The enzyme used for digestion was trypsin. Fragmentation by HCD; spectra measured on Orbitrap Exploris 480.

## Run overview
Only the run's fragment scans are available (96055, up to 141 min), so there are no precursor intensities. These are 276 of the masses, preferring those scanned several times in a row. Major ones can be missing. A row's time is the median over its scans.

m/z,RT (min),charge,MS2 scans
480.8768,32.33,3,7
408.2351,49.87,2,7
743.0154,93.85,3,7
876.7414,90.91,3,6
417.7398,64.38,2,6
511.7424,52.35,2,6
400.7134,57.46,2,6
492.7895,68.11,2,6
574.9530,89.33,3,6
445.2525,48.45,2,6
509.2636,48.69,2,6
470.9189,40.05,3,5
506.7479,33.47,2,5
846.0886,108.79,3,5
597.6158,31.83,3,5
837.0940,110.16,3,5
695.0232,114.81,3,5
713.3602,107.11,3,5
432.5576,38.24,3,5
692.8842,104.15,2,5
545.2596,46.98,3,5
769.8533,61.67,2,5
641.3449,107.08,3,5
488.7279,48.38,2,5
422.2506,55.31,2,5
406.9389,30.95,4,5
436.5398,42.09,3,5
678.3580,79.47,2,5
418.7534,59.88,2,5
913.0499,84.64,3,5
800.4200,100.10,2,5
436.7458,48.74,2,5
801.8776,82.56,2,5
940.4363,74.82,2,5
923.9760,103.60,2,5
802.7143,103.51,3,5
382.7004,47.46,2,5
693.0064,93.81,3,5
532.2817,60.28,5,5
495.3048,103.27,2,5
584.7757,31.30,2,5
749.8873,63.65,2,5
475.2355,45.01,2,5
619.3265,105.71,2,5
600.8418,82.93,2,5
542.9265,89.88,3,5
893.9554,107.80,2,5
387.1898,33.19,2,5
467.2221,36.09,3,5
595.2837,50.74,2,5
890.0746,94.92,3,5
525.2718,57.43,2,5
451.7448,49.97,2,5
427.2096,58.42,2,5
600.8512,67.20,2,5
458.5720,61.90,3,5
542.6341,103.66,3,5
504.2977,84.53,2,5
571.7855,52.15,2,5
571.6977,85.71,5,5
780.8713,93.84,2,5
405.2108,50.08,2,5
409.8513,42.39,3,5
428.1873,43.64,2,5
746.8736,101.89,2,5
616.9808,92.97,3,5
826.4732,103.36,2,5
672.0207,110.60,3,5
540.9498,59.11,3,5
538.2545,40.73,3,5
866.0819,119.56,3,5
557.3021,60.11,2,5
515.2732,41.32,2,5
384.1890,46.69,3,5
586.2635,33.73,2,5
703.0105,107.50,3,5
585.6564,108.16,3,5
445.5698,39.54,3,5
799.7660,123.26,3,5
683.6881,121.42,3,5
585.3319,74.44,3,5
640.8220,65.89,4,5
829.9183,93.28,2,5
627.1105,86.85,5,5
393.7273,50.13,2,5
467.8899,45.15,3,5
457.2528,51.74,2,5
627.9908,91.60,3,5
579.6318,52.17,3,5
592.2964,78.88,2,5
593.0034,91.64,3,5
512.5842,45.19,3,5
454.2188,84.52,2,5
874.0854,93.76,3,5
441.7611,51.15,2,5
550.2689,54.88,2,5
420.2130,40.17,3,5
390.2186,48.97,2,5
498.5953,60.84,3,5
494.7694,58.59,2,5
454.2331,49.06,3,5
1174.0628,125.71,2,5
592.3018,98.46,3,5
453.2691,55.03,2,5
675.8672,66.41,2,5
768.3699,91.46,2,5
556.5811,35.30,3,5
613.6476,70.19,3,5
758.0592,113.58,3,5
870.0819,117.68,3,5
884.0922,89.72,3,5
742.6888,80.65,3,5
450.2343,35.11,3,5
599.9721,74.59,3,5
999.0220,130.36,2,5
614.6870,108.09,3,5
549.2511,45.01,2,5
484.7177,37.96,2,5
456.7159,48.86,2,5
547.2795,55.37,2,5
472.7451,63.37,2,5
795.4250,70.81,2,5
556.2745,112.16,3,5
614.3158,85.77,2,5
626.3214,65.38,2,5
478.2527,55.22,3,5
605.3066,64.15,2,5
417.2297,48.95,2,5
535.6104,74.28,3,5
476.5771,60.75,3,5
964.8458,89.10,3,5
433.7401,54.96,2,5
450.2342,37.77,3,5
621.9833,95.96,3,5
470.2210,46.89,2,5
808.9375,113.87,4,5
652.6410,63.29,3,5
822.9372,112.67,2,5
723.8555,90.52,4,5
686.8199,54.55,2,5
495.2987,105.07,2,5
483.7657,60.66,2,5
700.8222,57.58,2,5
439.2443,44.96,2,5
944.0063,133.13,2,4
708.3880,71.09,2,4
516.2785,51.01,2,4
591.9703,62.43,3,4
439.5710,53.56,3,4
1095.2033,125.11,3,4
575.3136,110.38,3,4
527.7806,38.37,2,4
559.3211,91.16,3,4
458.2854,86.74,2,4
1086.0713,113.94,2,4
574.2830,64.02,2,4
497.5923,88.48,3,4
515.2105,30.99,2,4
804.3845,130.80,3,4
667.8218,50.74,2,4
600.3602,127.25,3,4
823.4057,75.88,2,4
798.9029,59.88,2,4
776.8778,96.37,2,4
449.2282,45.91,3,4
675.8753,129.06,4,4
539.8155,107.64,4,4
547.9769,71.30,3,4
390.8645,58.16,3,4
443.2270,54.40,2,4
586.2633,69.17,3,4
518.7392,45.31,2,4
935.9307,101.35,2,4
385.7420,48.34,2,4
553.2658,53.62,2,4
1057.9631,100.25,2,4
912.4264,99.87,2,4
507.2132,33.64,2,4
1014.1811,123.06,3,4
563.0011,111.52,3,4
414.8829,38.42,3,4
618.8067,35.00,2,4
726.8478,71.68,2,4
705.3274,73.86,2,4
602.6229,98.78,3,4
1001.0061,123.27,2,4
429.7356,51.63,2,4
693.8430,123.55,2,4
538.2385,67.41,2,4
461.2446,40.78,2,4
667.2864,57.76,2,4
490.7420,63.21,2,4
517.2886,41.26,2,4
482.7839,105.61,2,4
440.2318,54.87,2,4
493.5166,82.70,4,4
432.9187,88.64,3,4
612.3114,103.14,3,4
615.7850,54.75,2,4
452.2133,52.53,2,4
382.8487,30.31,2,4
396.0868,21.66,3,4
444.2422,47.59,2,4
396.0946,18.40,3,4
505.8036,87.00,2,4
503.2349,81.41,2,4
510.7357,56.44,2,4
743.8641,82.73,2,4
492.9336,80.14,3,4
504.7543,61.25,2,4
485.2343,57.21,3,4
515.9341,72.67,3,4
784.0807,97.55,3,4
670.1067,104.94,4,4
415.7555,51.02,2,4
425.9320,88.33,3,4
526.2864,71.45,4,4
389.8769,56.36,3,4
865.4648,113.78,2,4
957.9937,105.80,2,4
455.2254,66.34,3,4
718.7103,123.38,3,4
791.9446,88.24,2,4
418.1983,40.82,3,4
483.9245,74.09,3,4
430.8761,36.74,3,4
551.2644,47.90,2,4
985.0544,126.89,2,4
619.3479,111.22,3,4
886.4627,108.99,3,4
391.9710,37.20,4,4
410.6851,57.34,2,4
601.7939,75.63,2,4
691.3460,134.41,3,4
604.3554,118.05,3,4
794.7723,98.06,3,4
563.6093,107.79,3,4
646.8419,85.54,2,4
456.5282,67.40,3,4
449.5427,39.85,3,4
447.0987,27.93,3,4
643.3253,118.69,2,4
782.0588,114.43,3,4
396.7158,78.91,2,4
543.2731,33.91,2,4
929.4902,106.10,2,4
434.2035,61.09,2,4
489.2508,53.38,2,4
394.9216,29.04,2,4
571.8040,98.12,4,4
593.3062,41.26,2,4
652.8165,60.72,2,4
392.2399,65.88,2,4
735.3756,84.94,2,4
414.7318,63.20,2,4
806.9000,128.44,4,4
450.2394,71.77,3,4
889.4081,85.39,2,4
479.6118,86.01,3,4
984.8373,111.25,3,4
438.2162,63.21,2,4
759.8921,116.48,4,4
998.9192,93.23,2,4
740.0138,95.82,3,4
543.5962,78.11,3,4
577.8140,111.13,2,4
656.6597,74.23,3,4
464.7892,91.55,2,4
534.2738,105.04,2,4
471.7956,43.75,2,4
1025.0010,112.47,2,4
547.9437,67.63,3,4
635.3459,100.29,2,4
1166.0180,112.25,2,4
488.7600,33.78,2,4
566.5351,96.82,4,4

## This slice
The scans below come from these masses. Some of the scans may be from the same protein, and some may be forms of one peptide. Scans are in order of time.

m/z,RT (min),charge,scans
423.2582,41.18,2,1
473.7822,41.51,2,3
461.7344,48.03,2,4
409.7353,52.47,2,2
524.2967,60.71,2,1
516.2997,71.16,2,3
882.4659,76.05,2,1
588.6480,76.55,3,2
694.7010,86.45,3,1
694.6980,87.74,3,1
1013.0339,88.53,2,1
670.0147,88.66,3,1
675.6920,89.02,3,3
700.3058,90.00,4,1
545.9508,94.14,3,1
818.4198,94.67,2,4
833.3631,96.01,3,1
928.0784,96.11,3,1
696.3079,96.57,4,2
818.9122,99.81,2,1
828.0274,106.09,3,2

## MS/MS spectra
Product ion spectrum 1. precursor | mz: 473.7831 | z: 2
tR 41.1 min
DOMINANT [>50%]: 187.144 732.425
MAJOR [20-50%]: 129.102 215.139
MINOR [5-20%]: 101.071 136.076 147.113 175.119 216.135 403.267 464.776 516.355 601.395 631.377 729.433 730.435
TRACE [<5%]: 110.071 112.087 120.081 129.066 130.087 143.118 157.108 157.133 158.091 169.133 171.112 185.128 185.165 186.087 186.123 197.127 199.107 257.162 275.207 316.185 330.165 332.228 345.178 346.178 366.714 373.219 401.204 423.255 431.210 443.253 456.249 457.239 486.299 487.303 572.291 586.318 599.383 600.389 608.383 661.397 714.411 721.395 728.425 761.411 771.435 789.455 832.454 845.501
Ions assigned:
101.07: AG-CO internal
129.07: AG internal
129.10: y1-H2O
130.09: y1-NH3
147.11: y1
157.13: LA-CO internal
185.13: LA internal
186.12: GK internal
187.14: a2
197.13: b2-H2O
215.14: b2
257.16: AGK internal
275.21: y2
316.19: b3
330.17: LTD internal
332.23: y3
366.71: y7(2+)
401.20: TDLA internal
403.27: y4
423.26: y8(2+)
431.21: b4
443.25: LTDL internal
464.78: precursor-H2O(2+)
516.36: y5
631.38: y6
714.41: y7-H2O
732.43: y7
845.50: y8
Sequences that fit:
  TLTDLAGKK (confident, 99%)
Source protein: Enolase (eno, Q1MH36, Rhizobium johnstonii)

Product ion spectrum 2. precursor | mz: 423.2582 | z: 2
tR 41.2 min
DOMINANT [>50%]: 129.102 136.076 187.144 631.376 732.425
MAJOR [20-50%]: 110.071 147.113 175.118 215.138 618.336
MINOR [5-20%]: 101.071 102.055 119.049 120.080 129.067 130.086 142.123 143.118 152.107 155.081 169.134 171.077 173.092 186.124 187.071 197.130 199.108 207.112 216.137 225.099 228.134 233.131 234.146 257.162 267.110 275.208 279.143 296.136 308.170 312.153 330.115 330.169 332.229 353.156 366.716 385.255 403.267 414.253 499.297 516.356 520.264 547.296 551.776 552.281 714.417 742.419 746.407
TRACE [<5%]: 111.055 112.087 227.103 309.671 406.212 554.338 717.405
Relative to scan 1, the neutral mass is about 101.05 Da lighter. Shared peaks include that scan's y1, y2, y3, y4, y5, y6, y7 and y7(2+). Moved by the same mass: scan 1's b3 to 215.14 (b2 here), b4 to 330.17 (b3 here).
Ions assigned:
101.07: AG-CO internal
129.07: AG internal
129.10: y1-H2O
130.09: y1-NH3
147.11: y1
186.12: GK internal
187.14: a2
197.13: b2-H2O
215.14: b2
257.16: AGK internal
275.21: y2
312.15: b3-H2O
330.17: b3
332.23: y3
366.72: y7(2+)
385.26: y4-H2O
403.27: y4
414.25: precursor-H2O(2+)
516.36: y5
631.38: y6
714.42: y7-H2O
732.43: y7
Sequences that fit:
  LTDLAGKK (confident, 99%)
Source protein: Enolase (eno, Q1MH36, Rhizobium johnstonii)

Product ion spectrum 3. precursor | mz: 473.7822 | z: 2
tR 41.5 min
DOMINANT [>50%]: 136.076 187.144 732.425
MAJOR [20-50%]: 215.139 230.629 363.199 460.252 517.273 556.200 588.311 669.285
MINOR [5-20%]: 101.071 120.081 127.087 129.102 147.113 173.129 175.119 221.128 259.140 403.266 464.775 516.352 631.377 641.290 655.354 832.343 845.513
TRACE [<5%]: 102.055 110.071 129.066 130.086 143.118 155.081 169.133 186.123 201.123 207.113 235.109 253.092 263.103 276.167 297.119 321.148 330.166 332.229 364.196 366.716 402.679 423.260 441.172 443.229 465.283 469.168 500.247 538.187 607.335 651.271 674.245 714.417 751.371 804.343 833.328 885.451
The same precursor as scan 1 and at about the same time. Shared peaks include that scan's y3, y4, y5, y6, y7, y7(2+), y8 and y8(2+).
Ions assigned:
129.10: y1-H2O
130.09: y1-NH3
147.11: y1
187.14: a2
215.14: b2
330.17: LTD internal
332.23: y3
366.72: y7(2+)
403.27: y4
423.26: y8(2+)
464.78: precursor-H2O(2+)
516.35: y5
631.38: y6
714.42: y7-H2O
732.43: y7
845.51: y8
Sequences that fit:
  TLTDLAGKK (confident, 99%)
Source protein: Enolase (eno, Q1MH36, Rhizobium johnstonii)
Apparently also in the isolation window: SSEHDIYAGPSTR (3+, m/z 473.89): y1 175.12, y2 276.17, y3 363.20, b4 441.17, y4 460.25, y5 517.27, b5 556.20, y6 588.31, b6 669.29, y7 751.37, b7 832.34

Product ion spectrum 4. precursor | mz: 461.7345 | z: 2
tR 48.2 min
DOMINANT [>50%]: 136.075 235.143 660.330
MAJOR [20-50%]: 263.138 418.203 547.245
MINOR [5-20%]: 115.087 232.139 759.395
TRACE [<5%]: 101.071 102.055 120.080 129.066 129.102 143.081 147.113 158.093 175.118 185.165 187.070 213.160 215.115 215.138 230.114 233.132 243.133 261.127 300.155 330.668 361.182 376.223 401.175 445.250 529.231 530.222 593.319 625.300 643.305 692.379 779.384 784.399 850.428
Ions assigned:
102.06: immonium E
136.08: immonium Y
158.09: y1-NH3
175.12: y1
185.17: VL-CO internal
187.07: EG internal
213.16: VL internal
215.12: y2-NH3
215.14: LE-CO internal
232.14: y2
235.14: a2
243.13: LE internal
263.14: b2
300.16: LEG internal
330.67: y6(2+)
361.18: y3
376.22: b3
401.18: y4-NH3
418.20: y4
529.23: y5-H2O
530.22: y5-NH3
547.25: y5
643.31: y6-NH3
660.33: y6
759.40: y7
Sequences that fit:
  YVLEGEGR (confident, 99%)
Source protein: Enolase (eno, Q1MH36, Rhizobium johnstonii)

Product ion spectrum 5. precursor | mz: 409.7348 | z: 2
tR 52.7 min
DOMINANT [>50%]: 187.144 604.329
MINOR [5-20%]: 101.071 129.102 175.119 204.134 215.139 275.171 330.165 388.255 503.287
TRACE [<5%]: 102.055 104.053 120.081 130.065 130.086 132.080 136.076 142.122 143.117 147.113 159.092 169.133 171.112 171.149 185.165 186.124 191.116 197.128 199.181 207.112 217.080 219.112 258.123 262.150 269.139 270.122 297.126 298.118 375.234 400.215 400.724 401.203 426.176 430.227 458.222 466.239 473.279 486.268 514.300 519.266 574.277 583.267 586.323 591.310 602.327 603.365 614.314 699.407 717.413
Against scan 3, the neutral mass is about 128.09 Da lighter. Recurring here: that scan's b2 and y1. Shifted by that mass: that scan's y3 to 204.13 (y2 here), y4 to 275.17 (y3 here), y5 to 388.26 (y4 here), y7 to 604.33 (y6 here), y8 to 717.41 (y7 here).
Ions assigned:
129.10: y1-H2O
130.09: y1-NH3
147.11: y1
186.12: y2-H2O
187.14: a2
197.13: b2-H2O
204.13: y2
215.14: b2
217.08: TD internal
275.17: y3
330.17: LTD internal
388.26: y4
400.72: precursor-H2O(2+)
401.20: TDLA internal
586.32: y6-H2O
604.33: y6
699.41: y7-H2O
717.41: y7
Sequences that fit:
  TLTDLAGK (confident, 99%)
Source protein: Enolase (eno, Q1MH36, Rhizobium johnstonii)

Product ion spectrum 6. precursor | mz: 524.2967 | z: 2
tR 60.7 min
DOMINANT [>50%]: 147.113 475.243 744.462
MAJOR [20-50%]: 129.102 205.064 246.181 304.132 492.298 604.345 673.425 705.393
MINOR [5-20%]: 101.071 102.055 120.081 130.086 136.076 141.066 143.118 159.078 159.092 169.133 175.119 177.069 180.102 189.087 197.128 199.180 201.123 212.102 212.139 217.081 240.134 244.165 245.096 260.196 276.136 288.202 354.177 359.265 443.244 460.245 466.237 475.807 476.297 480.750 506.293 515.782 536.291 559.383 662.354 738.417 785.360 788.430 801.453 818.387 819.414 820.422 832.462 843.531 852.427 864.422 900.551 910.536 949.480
Ions assigned:
129.10: y1-H2O
130.09: y1-NH3
141.07: b2-CH4SO
147.11: y1
177.07: a2
205.06: b2
240.13: b3-CH4SO
246.18: y2
276.14: a3
304.13: b3
359.27: y3
492.30: precursor-CH4SO(2+)
515.78: precursor-NH3(2+)
559.38: y5
673.43: y6
738.42: b8-CH4SO
744.46: y7
843.53: y8
900.55: y9
Sequences that fit:
  M(+15.99)GVANSILVK (confident, 99%)
Source protein: Enolase (eno, Q1MH36, Rhizobium johnstonii)
Apparently also in the isolation window: VPM(+15.99)TPGGFVK (2+, m/z 524.78): b2 197.13, y6 604.35, y7 705.39, y8 852.43, y9 949.48

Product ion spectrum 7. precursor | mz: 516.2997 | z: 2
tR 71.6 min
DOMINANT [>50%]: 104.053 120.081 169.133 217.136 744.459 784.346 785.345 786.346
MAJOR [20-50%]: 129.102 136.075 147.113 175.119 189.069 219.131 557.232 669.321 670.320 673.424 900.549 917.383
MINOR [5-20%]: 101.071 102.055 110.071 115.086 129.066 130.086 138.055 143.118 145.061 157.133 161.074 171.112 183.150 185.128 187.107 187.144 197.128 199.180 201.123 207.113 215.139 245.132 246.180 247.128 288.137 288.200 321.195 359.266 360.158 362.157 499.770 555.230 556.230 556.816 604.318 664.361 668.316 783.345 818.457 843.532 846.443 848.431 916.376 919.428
Against scan 6, the neutral mass is about 15.99 Da lighter. The peaks in common include scan 6's y1, y2, y3, y6, y7, y8 and y9. Moved by the same mass: that scan's b2 to 189.07, b3 to 288.14.
Ions assigned:
104.05: immonium M
129.10: y1-H2O
130.09: y1-NH3
147.11: y1
161.07: a2
189.07: b2
246.18: y2
288.14: b3
359.27: y3
673.42: y6
744.46: y7
843.53: y8
900.55: y9
Sequences that fit:
  MGVANSILVK (confident, 99%)
Source protein: Enolase (eno, Q1MH36, Rhizobium johnstonii)

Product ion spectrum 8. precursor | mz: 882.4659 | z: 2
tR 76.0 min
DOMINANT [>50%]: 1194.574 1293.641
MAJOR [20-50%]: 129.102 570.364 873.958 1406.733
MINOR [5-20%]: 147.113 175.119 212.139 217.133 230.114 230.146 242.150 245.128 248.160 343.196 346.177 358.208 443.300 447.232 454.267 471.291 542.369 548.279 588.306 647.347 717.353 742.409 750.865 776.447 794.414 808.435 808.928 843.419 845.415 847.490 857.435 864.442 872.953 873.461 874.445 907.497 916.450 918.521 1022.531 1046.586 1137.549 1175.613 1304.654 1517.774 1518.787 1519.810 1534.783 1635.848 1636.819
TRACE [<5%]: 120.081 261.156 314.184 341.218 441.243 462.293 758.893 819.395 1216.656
Ions assigned:
120.08: immonium F
175.12: y1
212.14: b2-H2O
230.11: TQ internal
242.15: QL internal
341.22: QLV internal
343.20: TQL internal
358.21: b3
443.30: a4
447.23: y4
454.27: b4-NH3
471.29: b4
542.37: a5
548.28: y5
570.36: b5
647.35: y6
742.41: b7
758.89: y14-H2O(2+)
794.41: y7
857.44: b8
873.46: precursor-H2O(2+)
873.96: precursor-NH3(2+)
907.50: y8
1022.53: y9
1137.55: y10
1194.57: y11
1216.66: b11
1293.64: y12
1406.73: y13
1517.77: y14-NH3
1518.79: b14
1534.78: y14
1635.85: y15
Sequences that fit:
  KTQLVGDDLFVTNSAR (confident, 99%)
Source protein: Enolase (eno, Q1MH36, Rhizobium johnstonii)

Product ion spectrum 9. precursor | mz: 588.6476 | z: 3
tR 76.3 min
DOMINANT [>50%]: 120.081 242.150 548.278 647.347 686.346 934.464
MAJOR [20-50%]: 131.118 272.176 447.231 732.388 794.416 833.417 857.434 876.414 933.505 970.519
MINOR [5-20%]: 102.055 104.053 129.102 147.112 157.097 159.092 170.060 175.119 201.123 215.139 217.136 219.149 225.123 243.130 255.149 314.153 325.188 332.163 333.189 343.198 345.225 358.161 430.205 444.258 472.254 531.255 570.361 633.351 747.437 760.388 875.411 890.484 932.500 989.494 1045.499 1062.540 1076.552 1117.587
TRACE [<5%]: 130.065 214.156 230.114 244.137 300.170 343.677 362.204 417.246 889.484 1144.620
Same neutral mass as scan 8, in a different charge state and at about the same time. Shared peaks include scan 8's b5, b8, y1, y4, y5, y6 and y7.
Ions assigned:
120.08: immonium F
175.12: y1
325.19: TQL-H2O internal
333.19: y3
343.20: TQL internal
430.21: y4-NH3
447.23: y4
531.26: y5-NH3
548.28: y5
570.36: b5
647.35: y6
794.42: y7
857.43: b8
889.48: y8-H2O
890.48: y8-H2O iso1
970.52: b9
1117.59: b10
Sequences that fit:
  KTQLVGDDLFVTNSAR (confident, 99%)
Source protein: Enolase (eno, Q1MH36, Rhizobium johnstonii)

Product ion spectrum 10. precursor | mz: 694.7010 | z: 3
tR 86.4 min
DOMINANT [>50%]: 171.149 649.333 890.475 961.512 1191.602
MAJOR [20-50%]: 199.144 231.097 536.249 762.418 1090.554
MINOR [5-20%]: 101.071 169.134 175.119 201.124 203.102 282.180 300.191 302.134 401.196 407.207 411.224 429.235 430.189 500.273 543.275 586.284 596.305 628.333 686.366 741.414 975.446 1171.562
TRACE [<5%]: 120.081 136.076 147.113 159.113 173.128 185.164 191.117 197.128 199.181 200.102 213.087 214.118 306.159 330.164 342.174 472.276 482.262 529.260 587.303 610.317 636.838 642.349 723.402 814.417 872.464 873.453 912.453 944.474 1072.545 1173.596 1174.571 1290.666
Ions assigned: no ion series assigned
Sequences that fit: no peptide assigned

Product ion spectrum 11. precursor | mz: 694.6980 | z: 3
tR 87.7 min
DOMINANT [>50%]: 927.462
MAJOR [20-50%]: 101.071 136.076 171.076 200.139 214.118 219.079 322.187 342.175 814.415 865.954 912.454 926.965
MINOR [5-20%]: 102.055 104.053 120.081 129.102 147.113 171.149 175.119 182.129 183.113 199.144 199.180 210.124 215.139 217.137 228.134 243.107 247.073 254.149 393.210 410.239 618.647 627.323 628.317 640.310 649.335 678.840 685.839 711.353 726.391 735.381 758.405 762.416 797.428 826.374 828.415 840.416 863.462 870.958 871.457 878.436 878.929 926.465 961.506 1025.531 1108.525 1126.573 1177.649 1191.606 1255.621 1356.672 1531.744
Ions assigned:
101.07: immonium Q
102.06: immonium E
129.10: y1-H2O
147.11: y1
214.12: b2
342.18: b3
627.32: y5
628.32: y11(2+)
678.84: y12(2+)
726.39: y6
735.38: y13(2+)
797.43: y7
814.42: y15(2+)
870.96: y16(2+)
871.46: y16(2+) iso1
912.45: y8
926.47: y17-NH3(2+)
1025.53: y9
1126.57: y10
1255.62: y11
1356.67: y12
Sequences that fit:
  VNQIGTLTETLDAVNTAH(+57.02)K (likely, 70%)
Source protein: Enolase (eno, Q1MH36, Rhizobium johnstonii), if the peptide is right

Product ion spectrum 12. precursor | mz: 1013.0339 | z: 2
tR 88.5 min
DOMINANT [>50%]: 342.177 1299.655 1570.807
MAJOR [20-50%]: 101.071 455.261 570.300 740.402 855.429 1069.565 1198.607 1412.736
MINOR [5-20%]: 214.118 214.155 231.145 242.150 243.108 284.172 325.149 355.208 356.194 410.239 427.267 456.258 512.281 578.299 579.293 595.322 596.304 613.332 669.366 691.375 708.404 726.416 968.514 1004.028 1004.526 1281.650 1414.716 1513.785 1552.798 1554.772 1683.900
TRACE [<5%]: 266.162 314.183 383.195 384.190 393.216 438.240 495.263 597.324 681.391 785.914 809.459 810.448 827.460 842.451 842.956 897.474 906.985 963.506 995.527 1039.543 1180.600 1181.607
Ions assigned:
101.07: immonium Q
214.12: b2
214.16: QI-CO internal
242.15: QI internal
243.11: NQ internal
266.16: y2-H2O
284.17: y2
314.18: a3
325.15: b3-NH3
342.18: b3
355.21: y3
356.19: NQI internal
427.27: a4
438.24: b4-NH3
455.26: b4
456.26: y4
495.26: b5-NH3
512.28: b5
570.30: y5
595.32: b6-H2O
596.30: b6-NH3
613.33: b6
669.37: y6
708.40: b7-H2O
726.42: b7
740.40: y7
785.91: y15(2+)
809.46: b8-H2O
827.46: b8
842.45: y16(2+)
842.96: y16(2+) iso1
855.43: y8
897.47: y17-H2O(2+)
963.51: y18(2+)
968.51: y9
1004.03: precursor-H2O(2+)
1004.53: precursor-NH3(2+)
1039.54: b10-H2O
1069.57: y10
1180.60: y11-H2O
1181.61: y11-H2O iso1
1198.61: y11
1281.65: y12-H2O
1299.66: y12
1412.74: y13
1513.79: y14
1552.80: b15-NH3
1570.81: y15
1683.90: y16
Sequences that fit:
  VNQIGTLTETLDAVNTAHK (confident, 99%)
Source protein: Enolase (eno, Q1MH36, Rhizobium johnstonii)

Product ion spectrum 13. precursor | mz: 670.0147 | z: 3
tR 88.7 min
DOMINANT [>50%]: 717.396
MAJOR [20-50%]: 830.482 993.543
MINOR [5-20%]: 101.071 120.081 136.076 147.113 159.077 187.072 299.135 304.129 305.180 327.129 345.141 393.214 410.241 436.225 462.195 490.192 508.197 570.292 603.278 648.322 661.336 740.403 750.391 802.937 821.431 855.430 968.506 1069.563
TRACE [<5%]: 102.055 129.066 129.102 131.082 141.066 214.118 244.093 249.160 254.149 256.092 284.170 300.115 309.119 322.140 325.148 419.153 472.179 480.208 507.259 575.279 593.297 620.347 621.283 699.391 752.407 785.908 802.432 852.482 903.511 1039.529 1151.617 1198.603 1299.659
Ions assigned:
102.06: immonium E
129.10: y1-H2O
147.11: y1
214.12: b2
284.17: y2
325.15: b3
570.29: y5
740.40: y7
785.91: y15(2+)
855.43: y8
968.51: y9
1069.56: y10
1198.60: y11
1299.66: y12
Sequences that fit:
  VNQ(-17.03)IGTLTETLDAVNTAHK (unlikely, 30%)
  VN(-17.03)QIGTLTETLDAVNTAHK (unlikely, 5%)
The peaks do not settle the modification site.
Source protein: Enolase (eno, Q1MH36, Rhizobium johnstonii), if the peptide is right

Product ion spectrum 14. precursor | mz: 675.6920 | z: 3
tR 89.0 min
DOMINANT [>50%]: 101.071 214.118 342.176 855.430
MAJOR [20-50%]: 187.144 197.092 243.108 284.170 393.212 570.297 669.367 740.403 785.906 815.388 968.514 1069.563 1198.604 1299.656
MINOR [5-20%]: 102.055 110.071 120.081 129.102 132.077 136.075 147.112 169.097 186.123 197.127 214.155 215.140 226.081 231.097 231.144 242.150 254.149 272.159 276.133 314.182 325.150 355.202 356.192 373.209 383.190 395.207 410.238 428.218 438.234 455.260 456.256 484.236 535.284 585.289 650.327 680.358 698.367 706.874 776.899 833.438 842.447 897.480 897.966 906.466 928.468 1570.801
Same neutral mass as scan 12, at another charge and at about the same time. The peaks in common include scan 12's y8, y9, y10, y11, y12, y15, y15(2+) and y16(2+).
Ions assigned:
101.07: immonium Q
102.06: immonium E
110.07: immonium H
129.10: y1-H2O
147.11: y1
186.12: a2
187.14: TL-CO internal
197.09: b2-NH3
197.13: TL-H2O internal
214.12: b2
214.16: QI-CO internal
215.14: TL internal
231.10: TE internal
242.15: QI internal
243.11: NQ internal
254.15: IGT-H2O internal
272.16: IGT internal
284.17: y2
314.18: a3
325.15: b3-NH3
342.18: b3
356.19: NQI internal
373.21: GTLT internal
428.22: y8(2+)
438.23: b4-NH3
455.26: b4
456.26: y4
535.28: y10(2+)
570.30: y5
650.33: y12(2+)
669.37: y6
706.87: y13(2+)
740.40: y7
776.90: y15-H2O(2+)
785.91: y15(2+)
833.44: y16-H2O(2+)
842.45: y16(2+)
855.43: y8
897.97: y17-NH3(2+)
968.51: y9
1069.56: y10
1198.60: y11
1299.66: y12
1570.80: y15
Sequences that fit:
  VNQIGTLTETLDAVNTAHK (confident, 99%)
Source protein: Enolase (eno, Q1MH36, Rhizobium johnstonii)

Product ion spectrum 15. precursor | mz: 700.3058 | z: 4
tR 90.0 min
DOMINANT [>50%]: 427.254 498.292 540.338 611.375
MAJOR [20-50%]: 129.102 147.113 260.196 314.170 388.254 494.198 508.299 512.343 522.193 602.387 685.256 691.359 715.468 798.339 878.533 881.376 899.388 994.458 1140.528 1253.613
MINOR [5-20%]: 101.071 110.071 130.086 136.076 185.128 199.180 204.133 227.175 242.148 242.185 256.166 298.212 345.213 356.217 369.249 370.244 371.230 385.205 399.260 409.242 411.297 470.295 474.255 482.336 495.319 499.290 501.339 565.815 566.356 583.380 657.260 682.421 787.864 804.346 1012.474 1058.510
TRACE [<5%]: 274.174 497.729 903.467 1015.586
Ions assigned:
101.07: a2
129.10: y1-H2O
130.09: y1-NH3
136.08: immonium Y
147.11: y1
204.13: y2
787.86: y14(2+)
804.35: b8
1058.51: y9
Sequences that fit:
  AGYKPGDDM(+15.99)C(+57.02)LGLDC(+57.02)ASTEFFKDGK (possible, 60%)
Source protein: Enolase (eno, Q1MH36, Rhizobium johnstonii), if the peptide is right

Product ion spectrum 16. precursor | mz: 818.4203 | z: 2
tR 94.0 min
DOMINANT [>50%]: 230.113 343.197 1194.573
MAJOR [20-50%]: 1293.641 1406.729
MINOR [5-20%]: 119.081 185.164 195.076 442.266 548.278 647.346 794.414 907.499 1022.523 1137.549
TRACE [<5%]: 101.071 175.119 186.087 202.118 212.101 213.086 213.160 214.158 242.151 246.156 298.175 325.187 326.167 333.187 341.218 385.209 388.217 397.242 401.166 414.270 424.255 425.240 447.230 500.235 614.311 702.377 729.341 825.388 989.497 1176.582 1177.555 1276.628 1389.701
Against scan 8, this peptide measures about 128.09 Da lighter. The peaks in common include scan 8's y6, y7, y8, y9, y10, y11, y12 and y13. Moved by the same mass: scan 8's b3 to 230.11 (b2 here), b4 to 343.20 (b3 here), b5 to 442.27 (b4 here), b7 to 614.31 (b6 here), b8 to 729.34 (b7 here).
Ions assigned:
101.07: immonium Q
175.12: y1
185.16: LV-CO internal
202.12: a2
212.10: b2-H2O
213.09: b2-NH3
213.16: LV internal
230.11: b2
242.15: QL internal
246.16: y2
325.19: b3-H2O
326.17: b3-NH3
333.19: y3
341.22: QLV internal
343.20: b3
385.21: LVGD internal
401.17: GDDL internal
414.27: a4
424.26: b4-H2O
425.24: b4-NH3
442.27: b4
447.23: y4
548.28: y5
614.31: b6
647.35: y6
729.34: b7
794.41: y7
907.50: y8
989.50: b9
1022.52: y9
1137.55: y10
1177.56: y11-NH3
1194.57: y11
1293.64: y12
1389.70: y13-NH3
1406.73: y13
Sequences that fit:
  TQLVGDDLFVTNSAR (confident, 99%)
Source protein: Enolase (eno, Q1MH36, Rhizobium johnstonii)

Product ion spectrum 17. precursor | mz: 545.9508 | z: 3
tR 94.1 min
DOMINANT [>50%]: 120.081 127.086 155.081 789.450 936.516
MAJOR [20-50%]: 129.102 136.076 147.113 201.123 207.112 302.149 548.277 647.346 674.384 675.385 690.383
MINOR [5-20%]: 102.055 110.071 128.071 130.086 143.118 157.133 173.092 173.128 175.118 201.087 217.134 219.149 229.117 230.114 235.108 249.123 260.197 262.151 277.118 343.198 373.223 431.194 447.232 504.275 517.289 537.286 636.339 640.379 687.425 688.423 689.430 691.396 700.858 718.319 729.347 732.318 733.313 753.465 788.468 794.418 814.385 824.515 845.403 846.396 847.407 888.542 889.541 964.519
The same neutral mass as scan 16, in a different charge state and at about the same time. Recurring here: that scan's b2, b3, b7, y1, y4, y5, y6 and y7.
Ions assigned:
120.08: immonium F
175.12: y1
230.11: b2
343.20: b3
447.23: y4
548.28: y5
647.35: y6
729.35: b7
794.42: y7
Sequences that fit:
  TQLVGDDLFVTNSAR (confident, 99%)
Source protein: Enolase (eno, Q1MH36, Rhizobium johnstonii)
Apparently also in the isolation window: KGDTSENLIGLLESR (3+, m/z 544.62): y2 262.15, y4 504.28, y6 674.38, b7 732.32, b8 845.40

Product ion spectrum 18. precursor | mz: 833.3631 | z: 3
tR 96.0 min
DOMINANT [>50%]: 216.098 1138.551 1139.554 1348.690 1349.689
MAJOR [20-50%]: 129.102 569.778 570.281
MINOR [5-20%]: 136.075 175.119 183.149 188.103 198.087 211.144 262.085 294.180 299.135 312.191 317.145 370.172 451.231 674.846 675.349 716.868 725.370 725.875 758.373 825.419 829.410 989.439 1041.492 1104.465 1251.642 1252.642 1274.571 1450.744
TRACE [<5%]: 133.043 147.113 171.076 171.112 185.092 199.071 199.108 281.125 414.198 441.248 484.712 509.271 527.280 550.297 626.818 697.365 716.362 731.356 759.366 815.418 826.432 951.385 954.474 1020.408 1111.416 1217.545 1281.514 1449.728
Ions assigned:
129.10: y1-H2O
133.04: immonium C(cam)
136.08: immonium Y
147.11: y1
294.18: y2
441.25: y3
758.37: y6
829.41: y7
951.39: b9
989.44: y8
1020.41: b19-H2O(2+)
1104.47: y9
1111.42: b10
1217.55: y10
1274.57: y11
1281.51: b12
Sequences that fit:
  AGYKPGDDM(+15.99)C(+57.02)LGLDC(+57.02)ASTEFFK (confident, 99%)
Source protein: Enolase (eno, Q1MH36, Rhizobium johnstonii)
Apparently also in the isolation window: NTTPLPSEQFVFER (2+, m/z 832.92): y1 175.12, b2 216.10, b3 317.15, b4 414.20, y3 451.23, b5 527.28, y4 550.30, y5 697.37, y6 825.42, y8 1041.49, y9 1138.55, y10 1251.64, y11 1348.69, y12 1449.73

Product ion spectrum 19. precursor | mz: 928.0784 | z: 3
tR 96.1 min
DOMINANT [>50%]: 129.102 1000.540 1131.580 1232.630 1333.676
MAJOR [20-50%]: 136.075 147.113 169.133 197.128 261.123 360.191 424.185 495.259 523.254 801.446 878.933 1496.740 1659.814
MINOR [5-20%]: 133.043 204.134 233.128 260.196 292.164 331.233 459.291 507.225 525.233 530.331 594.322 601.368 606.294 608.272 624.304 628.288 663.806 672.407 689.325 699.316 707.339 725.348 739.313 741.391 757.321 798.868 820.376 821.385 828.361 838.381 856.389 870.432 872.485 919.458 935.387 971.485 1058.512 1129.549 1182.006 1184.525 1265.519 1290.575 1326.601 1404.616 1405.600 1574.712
Ions assigned:
129.10: y1-H2O
133.04: immonium C(cam)
136.08: immonium Y
147.11: y1
204.13: y2
594.32: y5
689.33: b7
741.39: y6
870.43: y7
935.39: b9
971.49: y8
1058.51: y9
1129.55: y10
1182.01: y21(2+)
1265.52: b12
1404.62: y12
1574.71: y14
Sequences that fit:
  AGYKPGDDMC(+57.02)LGLDC(+57.02)ASTEFFKDGK (probable, 90%)
Source protein: Enolase (eno, Q1MH36, Rhizobium johnstonii)
Apparently also in the isolation window: VPYYTTMAGAEAAAQAIK (2+, m/z 928.47): b2 197.13, y2 260.20, y3 331.23, b3 360.19, y4 459.29, b4 523.25, y5 530.33, y6 601.37, b5 624.30, y7 672.41, b6 725.35, y8 801.45, b7 856.39, y9 872.49, y11 1000.54, y12 1131.58, b11 1184.53, y13 1232.63, b13 1326.60, y14 1333.68, y15 1496.74

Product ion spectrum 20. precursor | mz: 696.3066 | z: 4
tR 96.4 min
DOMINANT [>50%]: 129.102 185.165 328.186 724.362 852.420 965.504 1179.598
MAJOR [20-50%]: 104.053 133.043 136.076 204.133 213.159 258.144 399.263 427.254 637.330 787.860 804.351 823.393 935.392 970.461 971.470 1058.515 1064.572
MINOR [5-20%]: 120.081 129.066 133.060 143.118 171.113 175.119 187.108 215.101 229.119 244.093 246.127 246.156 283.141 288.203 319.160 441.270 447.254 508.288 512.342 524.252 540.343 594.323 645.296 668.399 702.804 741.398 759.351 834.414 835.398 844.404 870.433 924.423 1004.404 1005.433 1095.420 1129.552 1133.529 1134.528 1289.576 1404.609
Same neutral mass as scan 19, at another charge and at about the same time. Recurring here: scan 19's y2, y5, y6, y7, y8, y9, y10 and y12.
Ions assigned:
104.05: immonium M
120.08: immonium F
129.07: b2
129.10: y1-H2O
133.04: immonium C(cam)
136.08: immonium Y
143.12: LG-CO internal
171.11: LG internal
187.11: y2-NH3
204.13: y2
229.12: LD internal
319.16: y3
447.25: y4
594.32: y5
645.30: y11(2+)
702.80: y12(2+)
724.36: y6-NH3
741.40: y6
759.35: y13(2+)
787.86: y14(2+)
804.35: b8
835.40: y15-H2O(2+)
844.40: y15(2+)
852.42: y7-H2O
870.43: y7
924.42: y16(2+)
935.39: b9
971.47: y8
1058.52: y9
1095.42: b10
1129.55: y10
1289.58: y11
1404.61: y12
Sequences that fit:
  AGYKPGDDMC(+57.02)LGLDC(+57.02)ASTEFFKDGK (confident, 99%)
Source protein: Enolase (eno, Q1MH36, Rhizobium johnstonii)
Apparently also in the isolation window: VLDVLQSEGYIR (2+, m/z 696.38): y1 175.12, b2 213.16, y2 288.20, b3 328.19, b4 427.25, y4 508.29, y5 637.33, b6 668.40, y8 965.50, y9 1064.57, y10 1179.60

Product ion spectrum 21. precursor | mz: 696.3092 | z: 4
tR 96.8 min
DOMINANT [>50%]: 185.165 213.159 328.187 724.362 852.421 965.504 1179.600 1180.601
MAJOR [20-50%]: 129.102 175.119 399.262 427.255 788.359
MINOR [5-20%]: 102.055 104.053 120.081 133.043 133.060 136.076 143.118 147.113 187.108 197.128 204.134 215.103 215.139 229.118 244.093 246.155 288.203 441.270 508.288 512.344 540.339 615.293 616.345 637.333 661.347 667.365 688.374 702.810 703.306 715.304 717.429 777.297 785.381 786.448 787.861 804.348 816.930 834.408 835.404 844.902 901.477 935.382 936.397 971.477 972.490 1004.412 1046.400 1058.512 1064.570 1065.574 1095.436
Same neutral mass as scan 19, in a different charge state. Shared peaks include scan 19's b9, y1, y2, y8 and y9.
Ions assigned:
102.06: immonium E
104.05: immonium M
120.08: immonium F
129.10: y1-H2O
133.04: immonium C(cam)
136.08: immonium Y
147.11: y1
187.11: y2-NH3
204.13: y2
702.81: y12(2+)
703.31: y12(2+) iso1
724.36: y6-NH3
787.86: y14(2+)
788.36: y14(2+) iso1
804.35: b8
835.40: y15-H2O(2+)
852.42: y7-H2O
935.38: b9
971.48: y8
1058.51: y9
1095.44: b10
Sequences that fit:
  AGYKPGDDMC(+57.02)LGLDC(+57.02)ASTEFFKDGK (probable, 90%)
Source protein: Enolase (eno, Q1MH36, Rhizobium johnstonii)
Apparently also in the isolation window: VLDVLQSEGYIR (2+, m/z 696.38): y1 175.12, b2 213.16, y2 288.20, b3 328.19, b4 427.26, y4 508.29, b5 540.34, y5 637.33, y8 965.50, y9 1064.57, y10 1179.60

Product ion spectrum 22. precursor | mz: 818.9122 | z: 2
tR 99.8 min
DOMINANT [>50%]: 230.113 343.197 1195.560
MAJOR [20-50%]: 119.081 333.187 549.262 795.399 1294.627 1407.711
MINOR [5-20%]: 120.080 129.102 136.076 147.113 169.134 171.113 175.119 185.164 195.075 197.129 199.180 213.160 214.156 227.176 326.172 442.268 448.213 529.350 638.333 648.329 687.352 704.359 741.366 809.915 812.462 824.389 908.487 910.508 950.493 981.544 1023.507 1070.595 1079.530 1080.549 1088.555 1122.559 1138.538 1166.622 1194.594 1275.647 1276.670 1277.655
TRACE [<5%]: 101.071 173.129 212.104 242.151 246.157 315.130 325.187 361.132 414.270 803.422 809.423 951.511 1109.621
Compared with scan 17, the neutral mass is about 0.98 Da heavier. Shared peaks include scan 17's b2, b3 and y1. Moved by the same mass: that scan's y4 to 448.21, y5 to 549.26, y6 to 648.33, y7 to 795.40.
Ions assigned:
101.07: immonium Q
120.08: immonium F
175.12: y1
185.16: LV-CO internal
212.10: b2-H2O
213.16: LV internal
214.16: QL-CO internal
230.11: b2
242.15: QL internal
246.16: y2
325.19: b3-H2O
326.17: b3-NH3
333.19: y3
343.20: b3
414.27: a4
442.27: b4
448.21: y4
549.26: y5
648.33: y6
704.36: y13(2+)
795.40: y7
908.49: y8
1023.51: y9
1088.56: b10
1138.54: y10
1195.56: y11
1294.63: y12
1407.71: y13
Sequences that fit:
  TQLVGDDLFVTN(+0.98)SAR (confident, 99%)
Source protein: Enolase (eno, Q1MH36, Rhizobium johnstonii)

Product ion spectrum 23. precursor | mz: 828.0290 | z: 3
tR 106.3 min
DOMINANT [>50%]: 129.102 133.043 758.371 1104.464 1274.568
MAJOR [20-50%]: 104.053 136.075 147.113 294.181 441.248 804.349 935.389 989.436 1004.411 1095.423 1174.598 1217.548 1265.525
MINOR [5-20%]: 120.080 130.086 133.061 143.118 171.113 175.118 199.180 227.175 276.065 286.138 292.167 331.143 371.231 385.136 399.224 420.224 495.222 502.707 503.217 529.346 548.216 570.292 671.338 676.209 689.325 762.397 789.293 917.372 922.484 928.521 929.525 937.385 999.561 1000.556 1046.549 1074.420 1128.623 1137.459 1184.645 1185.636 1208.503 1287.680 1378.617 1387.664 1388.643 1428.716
Relative to scan 18, this peptide measures about 16.00 Da lighter. Shared peaks include that scan's y1, y2, y3, y6, y8, y9, y10 and y11. Moved by the same mass: scan 18's b9 to 935.39, b10 to 1095.42, b12 to 1265.53.
Ions assigned:
104.05: immonium M
120.08: immonium F
129.10: y1-H2O
130.09: y1-NH3
133.04: immonium C(cam)
136.08: immonium Y
143.12: LG-CO internal
147.11: y1
171.11: LG internal
276.07: DC(+57.02) internal
286.14: GLD internal
292.17: YK internal
294.18: y2
331.14: C(+57.02)LG internal
385.14: PGDD internal
399.22: LGLD internal
420.22: b4
441.25: y3
495.22: y8(2+)
548.22: b10(2+)
570.29: y4
671.34: y5
676.21: PGDDMC(+57.02) internal
689.33: b7
758.37: y6
804.35: b8
917.37: b9-H2O
935.39: b9
989.44: y8
1095.42: b10
1104.46: y9
1208.50: b11
1217.55: y10
1265.53: b12
1274.57: y11
1378.62: b13
1387.66: y12
Sequences that fit:
  AGYKPGDDMC(+57.02)LGLDC(+57.02)ASTEFFK (confident, 99%)
Source protein: Enolase (eno, Q1MH36, Rhizobium johnstonii)

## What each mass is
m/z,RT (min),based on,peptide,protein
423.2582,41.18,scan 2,LTDLAGKK,eno
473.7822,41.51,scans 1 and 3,TLTDLAGKK,eno
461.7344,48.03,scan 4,YVLEGEGR,eno
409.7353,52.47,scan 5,TLTDLAGK,eno
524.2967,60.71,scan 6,M(+15.99)GVANSILVK,eno
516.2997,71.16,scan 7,MGVANSILVK,eno
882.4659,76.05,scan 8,KTQLVGDDLFVTNSAR,eno
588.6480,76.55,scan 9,KTQLVGDDLFVTNSAR,eno
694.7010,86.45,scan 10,unassigned,-
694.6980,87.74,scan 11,VNQIGTLTETLDAVNTAH(+57.02)K (uncertain),"eno, if the peptide is right"
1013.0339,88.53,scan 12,VNQIGTLTETLDAVNTAHK,eno
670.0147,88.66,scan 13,VNQ(-17.03)IGTLTETLDAVNTAHK (only a guess),"eno, if the peptide is right"
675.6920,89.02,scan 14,VNQIGTLTETLDAVNTAHK,eno
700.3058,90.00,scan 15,AGYKPGDDM(+15.99)C(+57.02)LGLDC(+57.02)ASTEFFKDGK (uncertain),"eno, if the peptide is right"
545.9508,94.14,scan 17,TQLVGDDLFVTNSAR,eno
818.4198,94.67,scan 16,TQLVGDDLFVTNSAR,eno
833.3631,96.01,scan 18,AGYKPGDDM(+15.99)C(+57.02)LGLDC(+57.02)ASTEFFK,eno
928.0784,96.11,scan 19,AGYKPGDDMC(+57.02)LGLDC(+57.02)ASTEFFKDGK,eno
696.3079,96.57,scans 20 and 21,AGYKPGDDMC(+57.02)LGLDC(+57.02)ASTEFFKDGK,eno
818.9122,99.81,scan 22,TQLVGDDLFVTN(+0.98)SAR,eno
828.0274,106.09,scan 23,AGYKPGDDMC(+57.02)LGLDC(+57.02)ASTEFFK,eno

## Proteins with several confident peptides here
- Scans 1, 2, 3, 4, 5, 6, 7, 8, 9, 12, 14, 16, 17, 18, 19, 20, 21, 22 and 23: 10 peptides of Enolase (eno, Q1MH36, Rhizobium johnstonii). These scans cover residues 228-260, 297-320 and 327-355 of its 424 residues. Scans 11, 13 and 15 may belong here too.